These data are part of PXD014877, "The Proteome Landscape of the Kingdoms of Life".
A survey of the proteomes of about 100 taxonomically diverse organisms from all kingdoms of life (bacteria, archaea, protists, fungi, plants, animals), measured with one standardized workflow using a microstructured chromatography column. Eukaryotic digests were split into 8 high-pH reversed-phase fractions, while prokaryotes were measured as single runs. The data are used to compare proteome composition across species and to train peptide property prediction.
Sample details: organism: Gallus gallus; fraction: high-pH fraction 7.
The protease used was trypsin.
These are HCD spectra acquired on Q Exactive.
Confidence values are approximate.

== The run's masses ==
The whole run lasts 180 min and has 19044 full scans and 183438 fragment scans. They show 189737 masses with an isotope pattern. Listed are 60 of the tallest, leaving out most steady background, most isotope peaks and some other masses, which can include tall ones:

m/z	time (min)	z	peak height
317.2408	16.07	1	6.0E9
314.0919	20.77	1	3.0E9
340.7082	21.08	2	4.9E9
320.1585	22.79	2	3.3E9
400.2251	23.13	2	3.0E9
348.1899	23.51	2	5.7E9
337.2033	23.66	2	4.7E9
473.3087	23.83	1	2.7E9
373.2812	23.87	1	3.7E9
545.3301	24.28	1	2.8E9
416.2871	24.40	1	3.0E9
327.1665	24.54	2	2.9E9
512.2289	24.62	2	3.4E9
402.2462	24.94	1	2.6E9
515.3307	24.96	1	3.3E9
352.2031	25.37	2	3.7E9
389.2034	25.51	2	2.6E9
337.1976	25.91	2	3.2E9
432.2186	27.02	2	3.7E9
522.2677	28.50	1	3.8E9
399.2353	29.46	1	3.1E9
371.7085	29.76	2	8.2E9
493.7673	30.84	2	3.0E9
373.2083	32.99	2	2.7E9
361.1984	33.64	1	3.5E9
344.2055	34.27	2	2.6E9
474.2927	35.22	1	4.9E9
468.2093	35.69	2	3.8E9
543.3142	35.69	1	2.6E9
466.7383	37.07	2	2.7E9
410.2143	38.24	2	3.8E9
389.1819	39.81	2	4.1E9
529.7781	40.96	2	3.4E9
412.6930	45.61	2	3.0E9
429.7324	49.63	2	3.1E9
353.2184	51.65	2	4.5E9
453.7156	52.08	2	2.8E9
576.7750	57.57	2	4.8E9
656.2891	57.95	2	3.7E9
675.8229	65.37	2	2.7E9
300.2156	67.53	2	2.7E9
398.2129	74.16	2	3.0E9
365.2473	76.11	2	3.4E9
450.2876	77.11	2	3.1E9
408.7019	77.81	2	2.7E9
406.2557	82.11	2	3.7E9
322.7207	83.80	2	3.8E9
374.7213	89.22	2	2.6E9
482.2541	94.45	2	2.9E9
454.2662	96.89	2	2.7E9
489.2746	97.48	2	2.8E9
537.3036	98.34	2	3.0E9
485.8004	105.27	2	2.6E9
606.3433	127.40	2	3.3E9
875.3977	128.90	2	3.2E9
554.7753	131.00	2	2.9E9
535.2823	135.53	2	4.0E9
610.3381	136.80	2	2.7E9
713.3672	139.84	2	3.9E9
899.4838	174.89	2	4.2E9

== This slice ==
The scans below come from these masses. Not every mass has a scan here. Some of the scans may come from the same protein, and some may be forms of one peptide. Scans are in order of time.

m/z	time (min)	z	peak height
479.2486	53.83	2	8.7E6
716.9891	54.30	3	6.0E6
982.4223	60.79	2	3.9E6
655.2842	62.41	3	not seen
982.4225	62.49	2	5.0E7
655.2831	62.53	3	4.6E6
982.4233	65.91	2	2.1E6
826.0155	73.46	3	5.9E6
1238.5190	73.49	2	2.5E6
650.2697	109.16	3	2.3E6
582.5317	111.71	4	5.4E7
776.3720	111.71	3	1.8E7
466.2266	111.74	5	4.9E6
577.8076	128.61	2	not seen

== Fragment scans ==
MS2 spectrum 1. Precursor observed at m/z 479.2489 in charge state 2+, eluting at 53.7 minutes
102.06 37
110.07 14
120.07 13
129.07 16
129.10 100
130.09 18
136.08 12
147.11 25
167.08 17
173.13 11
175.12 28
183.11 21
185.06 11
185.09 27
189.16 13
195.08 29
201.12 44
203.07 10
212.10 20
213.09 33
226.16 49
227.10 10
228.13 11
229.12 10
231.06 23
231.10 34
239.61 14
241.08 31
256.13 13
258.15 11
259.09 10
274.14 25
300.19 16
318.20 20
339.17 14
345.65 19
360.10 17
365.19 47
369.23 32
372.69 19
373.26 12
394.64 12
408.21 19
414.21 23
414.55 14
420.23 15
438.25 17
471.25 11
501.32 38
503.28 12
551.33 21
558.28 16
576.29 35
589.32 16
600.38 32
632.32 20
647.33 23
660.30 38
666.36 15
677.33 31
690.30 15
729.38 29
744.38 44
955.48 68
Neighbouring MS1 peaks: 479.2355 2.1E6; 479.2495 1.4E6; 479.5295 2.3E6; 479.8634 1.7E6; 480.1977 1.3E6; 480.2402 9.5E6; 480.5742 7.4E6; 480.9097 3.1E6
Peptide matches: not identified

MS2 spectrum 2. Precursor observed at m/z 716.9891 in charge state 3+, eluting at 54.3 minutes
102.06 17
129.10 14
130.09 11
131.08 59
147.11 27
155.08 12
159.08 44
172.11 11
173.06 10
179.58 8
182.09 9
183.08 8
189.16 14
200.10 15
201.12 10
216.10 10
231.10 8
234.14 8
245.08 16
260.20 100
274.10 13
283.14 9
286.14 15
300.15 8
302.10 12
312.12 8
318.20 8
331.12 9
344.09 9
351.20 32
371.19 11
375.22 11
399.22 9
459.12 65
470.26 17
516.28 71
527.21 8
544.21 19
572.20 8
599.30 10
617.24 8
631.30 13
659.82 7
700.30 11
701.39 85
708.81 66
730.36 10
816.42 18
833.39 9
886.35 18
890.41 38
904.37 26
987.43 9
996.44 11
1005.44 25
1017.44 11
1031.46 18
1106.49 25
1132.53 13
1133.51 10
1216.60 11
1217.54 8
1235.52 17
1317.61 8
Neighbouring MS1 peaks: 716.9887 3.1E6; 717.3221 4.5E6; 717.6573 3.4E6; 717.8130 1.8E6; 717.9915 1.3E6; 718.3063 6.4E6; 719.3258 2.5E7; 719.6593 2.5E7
Peptide matches:
* SAGDEDGSLTGDEVDPGQSK(+57.02)K: unlikely, 35%
Source protein: Stromal interaction molecule 1 (STIM1, A0A8V0XCW6), if the peptide is right
Annotation:
102.06	imm E
129.10	y1-18
130.09	y1-17
131.08	a2
147.11	y1
159.08	b2
216.10	b3
274.10	TGD internal
283.14	PGQ internal
302.10	GDE internal
331.12	b4
351.20	y6(2+)
701.39	y6
816.42	y7
987.43	y19-17(2+)
1031.46	y20(2+)

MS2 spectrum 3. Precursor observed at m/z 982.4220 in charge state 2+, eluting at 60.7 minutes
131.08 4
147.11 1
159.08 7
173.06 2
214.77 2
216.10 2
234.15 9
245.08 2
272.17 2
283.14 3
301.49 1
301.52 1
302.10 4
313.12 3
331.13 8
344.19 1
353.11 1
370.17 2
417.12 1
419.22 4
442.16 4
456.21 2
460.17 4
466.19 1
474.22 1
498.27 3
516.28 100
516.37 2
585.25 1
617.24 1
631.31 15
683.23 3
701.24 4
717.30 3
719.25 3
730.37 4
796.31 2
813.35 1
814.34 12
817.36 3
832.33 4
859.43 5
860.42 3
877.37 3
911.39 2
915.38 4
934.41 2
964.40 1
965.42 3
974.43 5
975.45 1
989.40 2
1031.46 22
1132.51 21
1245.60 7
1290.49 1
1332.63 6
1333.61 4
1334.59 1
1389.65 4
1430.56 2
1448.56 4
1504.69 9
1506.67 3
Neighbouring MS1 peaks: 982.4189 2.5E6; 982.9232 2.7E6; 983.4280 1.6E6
Peptide matches:
* SAGDEDGSLTGDEVDPGQSK: confident, 99%
Source protein: Stromal interaction molecule 1 (STIM1, A0A8V0XCW6)
Annotation:
131.08	a2
147.11	y1
159.08	b2
173.06	GD internal
216.10	b3
234.15	y2
245.08	DE internal
283.14	PGQ internal
302.10	GDE internal
313.12	b4-18
331.13	b4
344.19	y3-18
370.17	PGQS internal
417.12	GDED internal
419.22	y4
442.16	b5-18
460.17	b5
498.27	y5-18
516.28	y5
631.31	y6
701.24	b8-18
719.25	b8
730.37	y7
817.36	y16(2+)
832.33	b9
859.43	y8
915.38	b10-18
974.43	y9
1031.46	y10
1132.51	y11
1245.60	y12
1332.63	y13
1389.65	y14
1430.56	b15-18
1448.56	b15
1504.69	y15

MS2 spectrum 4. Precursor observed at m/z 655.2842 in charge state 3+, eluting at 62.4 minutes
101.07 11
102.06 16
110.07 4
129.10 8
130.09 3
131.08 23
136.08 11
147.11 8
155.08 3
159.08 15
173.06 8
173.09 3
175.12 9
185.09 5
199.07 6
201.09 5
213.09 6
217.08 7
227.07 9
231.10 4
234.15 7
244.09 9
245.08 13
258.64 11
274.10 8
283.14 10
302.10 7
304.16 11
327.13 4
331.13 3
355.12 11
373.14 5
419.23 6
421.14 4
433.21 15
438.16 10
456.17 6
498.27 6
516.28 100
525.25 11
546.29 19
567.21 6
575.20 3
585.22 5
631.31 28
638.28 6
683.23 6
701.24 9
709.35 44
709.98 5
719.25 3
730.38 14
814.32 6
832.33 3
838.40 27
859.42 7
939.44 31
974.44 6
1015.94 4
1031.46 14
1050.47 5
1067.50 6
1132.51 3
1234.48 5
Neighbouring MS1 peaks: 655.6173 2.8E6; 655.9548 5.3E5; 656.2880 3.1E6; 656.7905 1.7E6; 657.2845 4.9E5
The same neutral mass as scan 3, at another charge, but 2 min later. Recurring here: scan 3's y4, y5, y6, y7, y8, y9, y10 and y11.
Peptide matches:
* SAGDEDGSLTGDEVDPGQSK: confident, 99%
Source protein: Stromal interaction molecule 1 (STIM1, A0A8V0XCW6)
Annotation:
101.07	imm Q
102.06	imm E
129.10	y1-18
130.09	y1-17
131.08	a2
147.11	y1
155.08	PG internal
159.08	b2
173.06	GD internal
173.09	y3-17(2+)
185.09	DP-28 internal
213.09	DP internal
217.08	DE-28 internal
227.07	DE-18 internal
234.15	y2
244.09	AGD internal
245.08	DE internal
258.64	y5(2+)
274.10	TGD internal
283.14	PGQ internal
302.10	GDE internal
331.13	b4
373.14	AGDE internal
419.23	y4
498.27	y5-18
516.28	y5
575.20	b6
631.31	y6
701.24	b8-18
719.25	b8
730.38	y7
814.32	b9-18
832.33	b9
859.42	y8
974.44	y9
1031.46	y10
1132.51	y11
1234.48	b13

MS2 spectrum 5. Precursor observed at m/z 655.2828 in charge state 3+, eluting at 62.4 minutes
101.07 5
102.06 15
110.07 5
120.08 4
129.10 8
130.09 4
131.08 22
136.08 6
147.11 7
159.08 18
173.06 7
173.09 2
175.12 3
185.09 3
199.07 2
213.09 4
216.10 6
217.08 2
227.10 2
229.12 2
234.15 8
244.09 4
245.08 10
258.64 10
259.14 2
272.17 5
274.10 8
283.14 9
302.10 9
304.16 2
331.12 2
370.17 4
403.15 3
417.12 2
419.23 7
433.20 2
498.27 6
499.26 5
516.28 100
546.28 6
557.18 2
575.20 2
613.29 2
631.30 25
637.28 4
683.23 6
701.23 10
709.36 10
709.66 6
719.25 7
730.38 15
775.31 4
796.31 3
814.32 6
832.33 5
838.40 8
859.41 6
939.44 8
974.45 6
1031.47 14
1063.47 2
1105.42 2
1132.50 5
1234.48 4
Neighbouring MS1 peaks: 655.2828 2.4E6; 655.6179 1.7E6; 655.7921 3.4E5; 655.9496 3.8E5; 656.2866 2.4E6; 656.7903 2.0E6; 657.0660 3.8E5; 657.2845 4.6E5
The same neutral mass as scan 3, at another charge, but 2 min later. Recurring here: that scan's y4, y5, y6, y7, y8, y9, y10 and y11.
Peptide matches:
* SAGDEDGSLTGDEVDPGQSK: confident, 99%
Source protein: Stromal interaction molecule 1 (STIM1, A0A8V0XCW6)
Annotation:
101.07	imm Q
102.06	imm E
129.10	y1-18
130.09	y1-17
131.08	a2
147.11	y1
159.08	b2
173.06	GD internal
173.09	y3-17(2+)
185.09	DP-28 internal
213.09	DP internal
216.10	b3
217.08	DE-28 internal
229.12	EV internal
234.15	y2
244.09	AGD internal
245.08	DE internal
258.64	y5(2+)
274.10	TGD internal
283.14	PGQ internal
302.10	GDE internal
331.12	b4
370.17	PGQS internal
403.15	TGDE internal
417.12	GDED internal
419.23	y4
498.27	y5-18
516.28	y5
557.18	b6-18
575.20	b6
613.29	y6-18
631.30	y6
701.23	b8-18
719.25	b8
730.38	y7
814.32	b9-18
832.33	b9
859.41	y8
974.45	y9
1031.47	y10
1105.42	b12
1132.50	y11
1234.48	b13

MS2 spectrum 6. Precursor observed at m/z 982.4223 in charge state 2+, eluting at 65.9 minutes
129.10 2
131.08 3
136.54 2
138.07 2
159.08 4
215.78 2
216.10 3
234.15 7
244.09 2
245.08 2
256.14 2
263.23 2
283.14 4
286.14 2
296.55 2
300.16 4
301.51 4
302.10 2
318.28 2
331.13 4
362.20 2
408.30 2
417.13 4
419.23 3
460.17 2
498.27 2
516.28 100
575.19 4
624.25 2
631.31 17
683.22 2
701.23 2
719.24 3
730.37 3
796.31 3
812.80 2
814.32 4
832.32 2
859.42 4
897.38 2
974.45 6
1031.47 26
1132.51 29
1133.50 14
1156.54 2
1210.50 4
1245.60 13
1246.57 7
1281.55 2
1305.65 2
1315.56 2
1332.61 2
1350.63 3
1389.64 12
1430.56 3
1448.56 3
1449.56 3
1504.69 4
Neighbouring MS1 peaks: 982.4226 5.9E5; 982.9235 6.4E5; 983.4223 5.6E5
Same precursor as scan 3, but 5 min later. Recurring here: that scan's y8, y9, y10, y11, y12, y13, y14 and y15.
Peptide matches:
* SAGDEDGSLTGDEVDPGQSK: confident, 99%
Source protein: Stromal interaction molecule 1 (STIM1, A0A8V0XCW6)
Annotation:
129.10	y1-18
131.08	a2
159.08	b2
216.10	b3
234.15	y2
244.09	AGD internal
245.08	DE internal
283.14	PGQ internal
302.10	GDE internal
331.13	b4
362.20	y3
417.13	GDED internal
419.23	y4
460.17	b5
498.27	y5-18
516.28	y5
575.19	b6
631.31	y6
701.23	b8-18
719.24	b8
730.37	y7
814.32	b9-18
832.32	b9
859.42	y8
974.45	y9
1031.47	y10
1132.51	y11
1245.60	y12
1332.61	y13
1389.64	y14
1430.56	b15-18
1448.56	b15
1449.56	b15+i
1504.69	y15

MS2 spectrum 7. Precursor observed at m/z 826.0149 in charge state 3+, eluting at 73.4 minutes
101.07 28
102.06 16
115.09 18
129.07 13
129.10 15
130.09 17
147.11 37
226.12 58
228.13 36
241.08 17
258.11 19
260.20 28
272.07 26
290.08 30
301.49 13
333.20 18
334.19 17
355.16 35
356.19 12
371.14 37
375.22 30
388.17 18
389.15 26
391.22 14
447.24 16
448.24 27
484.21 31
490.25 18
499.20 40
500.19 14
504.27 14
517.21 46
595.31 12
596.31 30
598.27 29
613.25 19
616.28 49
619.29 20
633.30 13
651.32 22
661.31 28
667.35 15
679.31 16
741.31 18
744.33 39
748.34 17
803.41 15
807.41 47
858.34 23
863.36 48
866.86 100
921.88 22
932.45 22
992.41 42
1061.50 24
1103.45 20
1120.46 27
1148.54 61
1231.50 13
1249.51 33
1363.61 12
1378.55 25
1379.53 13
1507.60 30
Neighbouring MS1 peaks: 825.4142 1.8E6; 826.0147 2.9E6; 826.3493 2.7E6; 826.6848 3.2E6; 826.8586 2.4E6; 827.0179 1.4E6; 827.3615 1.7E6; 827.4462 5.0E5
Peptide matches:
* EC(+57.02)VQVQPQEEEQEDEEDDIK: confident, 99%
Source protein: Telomerase-binding protein EST1A (SMG6, A0A8V1AM23)
Annotation:
101.07	imm Q
102.06	a1
129.10	y1-18
130.09	y1-17
147.11	y1
226.12	QP internal
228.13	VQ internal
258.11	QE internal
260.20	y2
272.07	b2-18
290.08	b2
355.16	PQE internal
356.19	QVQ internal
371.14	b3-18
375.22	y3
388.17	C(+57.02)VQ internal
389.15	b3
484.21	PQEE internal
490.25	y4
499.20	b4-18
517.21	b4
598.27	b5-18
613.25	PQEEE internal
616.28	b5
619.29	y5
741.31	PQEEEQ internal
744.33	b6
748.34	y6
858.34	y14-17(2+)
863.36	y7
866.86	y14(2+)
921.88	y15-18(2+)
992.41	y8
1103.45	y9-17
1120.46	y9
1231.50	y10-18
1249.51	y10
1378.55	y11
1507.60	y12

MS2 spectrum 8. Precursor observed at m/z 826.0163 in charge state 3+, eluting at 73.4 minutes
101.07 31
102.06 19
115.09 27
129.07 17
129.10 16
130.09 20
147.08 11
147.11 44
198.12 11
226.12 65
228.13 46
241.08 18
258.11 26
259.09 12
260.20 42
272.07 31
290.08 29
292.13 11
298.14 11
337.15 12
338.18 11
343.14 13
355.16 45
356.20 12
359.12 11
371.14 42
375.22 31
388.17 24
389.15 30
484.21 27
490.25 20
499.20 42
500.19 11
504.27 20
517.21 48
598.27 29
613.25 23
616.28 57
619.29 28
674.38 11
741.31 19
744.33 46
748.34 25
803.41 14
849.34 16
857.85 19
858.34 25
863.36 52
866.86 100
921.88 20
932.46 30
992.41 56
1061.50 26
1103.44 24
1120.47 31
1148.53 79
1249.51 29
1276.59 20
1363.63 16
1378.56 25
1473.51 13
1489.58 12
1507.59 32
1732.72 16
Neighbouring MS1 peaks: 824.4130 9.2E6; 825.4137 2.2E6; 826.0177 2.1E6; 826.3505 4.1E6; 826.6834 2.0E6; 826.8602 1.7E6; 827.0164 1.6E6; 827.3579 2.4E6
Same precursor as scan 7 and at about the same time. Shared peaks include scan 7's y6, y7, y8, y9, y10, y11, y12 and y14(2+).
Peptide matches:
* EC(+57.02)VQVQPQEEEQEDEEDDIK: confident, 99%
Source protein: Telomerase-binding protein EST1A (SMG6, A0A8V1AM23)
Annotation:
101.07	imm Q
102.06	a1
129.10	y1-18
130.09	y1-17
147.11	y1
198.12	QP-28 internal
226.12	QP internal
228.13	VQ internal
241.08	EE-18 internal
258.11	QE internal
259.09	EE internal
260.20	y2
272.07	b2-18
290.08	b2
337.15	PQE-18 internal
355.16	PQE internal
356.20	QVQ internal
371.14	b3-18
375.22	y3
388.17	C(+57.02)VQ internal
389.15	b3
484.21	PQEE internal
490.25	y4
499.20	b4-18
517.21	b4
598.27	b5-18
613.25	PQEEE internal
616.28	b5
619.29	y5
741.31	PQEEEQ internal
744.33	b6
748.34	y6
857.85	y14-18(2+)
858.34	y14-17(2+)
863.36	y7
866.86	y14(2+)
921.88	y15-18(2+)
992.41	y8
1103.44	y9-17
1120.47	y9
1249.51	y10
1378.56	y11
1489.58	y12-18
1507.59	y12
1732.72	y14

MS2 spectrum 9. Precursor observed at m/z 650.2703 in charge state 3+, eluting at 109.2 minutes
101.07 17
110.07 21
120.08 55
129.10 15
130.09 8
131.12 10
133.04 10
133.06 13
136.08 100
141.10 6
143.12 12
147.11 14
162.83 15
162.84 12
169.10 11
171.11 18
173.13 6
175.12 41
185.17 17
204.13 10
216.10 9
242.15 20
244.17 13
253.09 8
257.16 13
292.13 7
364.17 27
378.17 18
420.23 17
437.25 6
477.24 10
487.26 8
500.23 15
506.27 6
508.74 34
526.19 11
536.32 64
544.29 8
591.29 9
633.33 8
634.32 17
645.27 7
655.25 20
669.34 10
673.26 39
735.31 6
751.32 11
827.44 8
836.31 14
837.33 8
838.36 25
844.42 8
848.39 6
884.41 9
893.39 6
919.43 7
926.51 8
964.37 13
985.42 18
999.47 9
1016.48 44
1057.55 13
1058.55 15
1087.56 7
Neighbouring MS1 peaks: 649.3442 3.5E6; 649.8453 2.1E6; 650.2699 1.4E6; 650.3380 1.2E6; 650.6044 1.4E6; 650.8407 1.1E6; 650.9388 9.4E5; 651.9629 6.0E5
Peptide matches:
* HDADSFYQFSC(+57.02)NIC(+57.02)GK: confident, 99%
Source protein: E3 ubiquitin-protein ligase ZFP91 (ZFP91, Q96JP5, Homo sapiens)
Annotation:
101.07	imm Q
110.07	imm H
120.08	imm F
129.10	y1-18
130.09	y1-17
133.04	imm C(cam)
136.08	imm Y
147.11	y1
204.13	y2
253.09	b2
364.17	y3
477.24	y4
526.19	b5
591.29	y5
655.25	b6-18
673.26	b6
751.32	y6
836.31	b7
838.36	y7
964.37	b8
985.42	y8

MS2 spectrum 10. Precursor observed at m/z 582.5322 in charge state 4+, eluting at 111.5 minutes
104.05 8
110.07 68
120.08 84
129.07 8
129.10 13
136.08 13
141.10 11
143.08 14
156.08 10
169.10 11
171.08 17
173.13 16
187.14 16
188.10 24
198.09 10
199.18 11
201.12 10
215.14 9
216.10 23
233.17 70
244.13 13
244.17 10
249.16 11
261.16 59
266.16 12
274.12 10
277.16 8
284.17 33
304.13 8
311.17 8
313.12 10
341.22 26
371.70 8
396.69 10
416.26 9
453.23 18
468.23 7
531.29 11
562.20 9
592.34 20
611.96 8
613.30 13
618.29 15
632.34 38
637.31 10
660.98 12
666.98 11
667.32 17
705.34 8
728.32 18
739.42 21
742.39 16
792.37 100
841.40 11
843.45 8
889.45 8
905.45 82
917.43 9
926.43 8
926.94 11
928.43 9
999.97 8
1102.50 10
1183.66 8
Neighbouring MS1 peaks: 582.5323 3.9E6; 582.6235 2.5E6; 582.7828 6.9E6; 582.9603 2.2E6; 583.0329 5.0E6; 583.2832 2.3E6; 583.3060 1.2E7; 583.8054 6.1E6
Peptide matches:
* NTLFGTFHVAHSSSLDDVDHK: confident, 99%
Source protein: Stromal interaction molecule 1 (STIM1, A0A8V0XCW6)
Annotation:
110.07	imm H
120.08	imm F
129.10	y1-18
188.10	a2
198.09	b2-18
216.10	b2
266.16	y2-18
284.17	y2
311.17	b3-18
613.30	y5
666.98	y18(3+)
667.32	y18(3+)+i
705.34	y13(2+)
728.32	y6
841.40	y7
917.43	y17-18(2+)
926.43	y17(2+)
928.43	y8
999.97	y18(2+)
1102.50	y10

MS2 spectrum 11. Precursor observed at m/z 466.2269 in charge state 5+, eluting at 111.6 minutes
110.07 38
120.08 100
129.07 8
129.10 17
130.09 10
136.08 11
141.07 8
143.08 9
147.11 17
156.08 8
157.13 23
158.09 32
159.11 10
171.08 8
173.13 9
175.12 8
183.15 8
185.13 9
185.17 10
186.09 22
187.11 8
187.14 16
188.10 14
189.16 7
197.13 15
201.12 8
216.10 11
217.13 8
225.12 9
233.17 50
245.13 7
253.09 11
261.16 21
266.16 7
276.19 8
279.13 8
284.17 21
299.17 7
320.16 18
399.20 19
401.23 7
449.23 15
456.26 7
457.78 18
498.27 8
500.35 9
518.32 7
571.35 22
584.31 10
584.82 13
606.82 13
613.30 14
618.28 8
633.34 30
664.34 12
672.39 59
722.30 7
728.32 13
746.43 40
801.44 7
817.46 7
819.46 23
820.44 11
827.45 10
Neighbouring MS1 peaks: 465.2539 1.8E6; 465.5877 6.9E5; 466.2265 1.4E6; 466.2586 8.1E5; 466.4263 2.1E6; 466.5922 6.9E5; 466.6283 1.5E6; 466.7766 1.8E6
Same neutral mass as scan 10, at another charge and at about the same time. Recurring here: scan 10's b2, y2, y5 and y6.
Peptide matches:
* NTLFGTFHVAHSSSLDDVDHK: probable, 90%
Source protein: Stromal interaction molecule 1 (STIM1, A0A8V0XCW6)
Annotation:
110.07	imm H
120.08	imm F
129.10	y1-18
130.09	y1-17
147.11	y1
188.10	a2
216.10	b2
266.16	y2-18
284.17	y2
399.20	y3
498.27	y4
613.30	y5
728.32	y6

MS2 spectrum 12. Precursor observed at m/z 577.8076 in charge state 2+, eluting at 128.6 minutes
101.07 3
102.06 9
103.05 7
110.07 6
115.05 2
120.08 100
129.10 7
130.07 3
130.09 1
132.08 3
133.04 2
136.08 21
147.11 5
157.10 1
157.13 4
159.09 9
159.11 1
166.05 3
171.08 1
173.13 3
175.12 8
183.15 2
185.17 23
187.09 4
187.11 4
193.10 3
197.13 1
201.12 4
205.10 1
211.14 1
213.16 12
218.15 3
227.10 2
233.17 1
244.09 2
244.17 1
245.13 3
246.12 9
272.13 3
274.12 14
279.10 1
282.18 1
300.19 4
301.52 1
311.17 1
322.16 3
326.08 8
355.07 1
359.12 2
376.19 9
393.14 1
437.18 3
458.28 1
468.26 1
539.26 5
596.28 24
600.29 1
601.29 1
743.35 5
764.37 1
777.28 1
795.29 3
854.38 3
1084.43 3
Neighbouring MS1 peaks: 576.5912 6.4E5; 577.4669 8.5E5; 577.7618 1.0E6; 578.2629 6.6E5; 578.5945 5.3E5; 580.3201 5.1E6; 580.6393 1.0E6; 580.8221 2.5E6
Peptide matches: unidentified

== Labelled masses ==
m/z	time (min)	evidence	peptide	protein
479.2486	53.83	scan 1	no label	-
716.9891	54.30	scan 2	SAGDEDGSLTGDEVDPGQSK(+57.02)K (only a guess)	STIM1, if the peptide is right
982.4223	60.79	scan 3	SAGDEDGSLTGDEVDPGQSK	STIM1
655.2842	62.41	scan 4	SAGDEDGSLTGDEVDPGQSK	STIM1
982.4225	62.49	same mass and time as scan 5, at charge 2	SAGDEDGSLTGDEVDPGQSK	STIM1
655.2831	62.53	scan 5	SAGDEDGSLTGDEVDPGQSK	STIM1
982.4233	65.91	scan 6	SAGDEDGSLTGDEVDPGQSK	STIM1
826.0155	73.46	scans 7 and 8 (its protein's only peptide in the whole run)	EC(+57.02)VQVQPQEEEQEDEEDDIK	SMG6 (rests on one peptide)
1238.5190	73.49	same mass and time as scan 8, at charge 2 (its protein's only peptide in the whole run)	EC(+57.02)VQVQPQEEEQEDEEDDIK	SMG6 (rests on one peptide)
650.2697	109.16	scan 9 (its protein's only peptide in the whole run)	HDADSFYQFSC(+57.02)NIC(+57.02)GK	ZFP91 (rests on one peptide)
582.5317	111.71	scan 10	NTLFGTFHVAHSSSLDDVDHK	STIM1
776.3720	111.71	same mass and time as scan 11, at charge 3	NTLFGTFHVAHSSSLDDVDHK	STIM1
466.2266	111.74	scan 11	NTLFGTFHVAHSSSLDDVDHK	STIM1
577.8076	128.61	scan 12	no label	-

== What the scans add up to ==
- Scans 3, 4, 5, 6, 10 and 11: 2 peptides of Stromal interaction molecule 1 (STIM1, A0A8V0XCW6). These scans cover residues 379-399 and 749-768 of its 781 residues. Scan 2 may belong here too.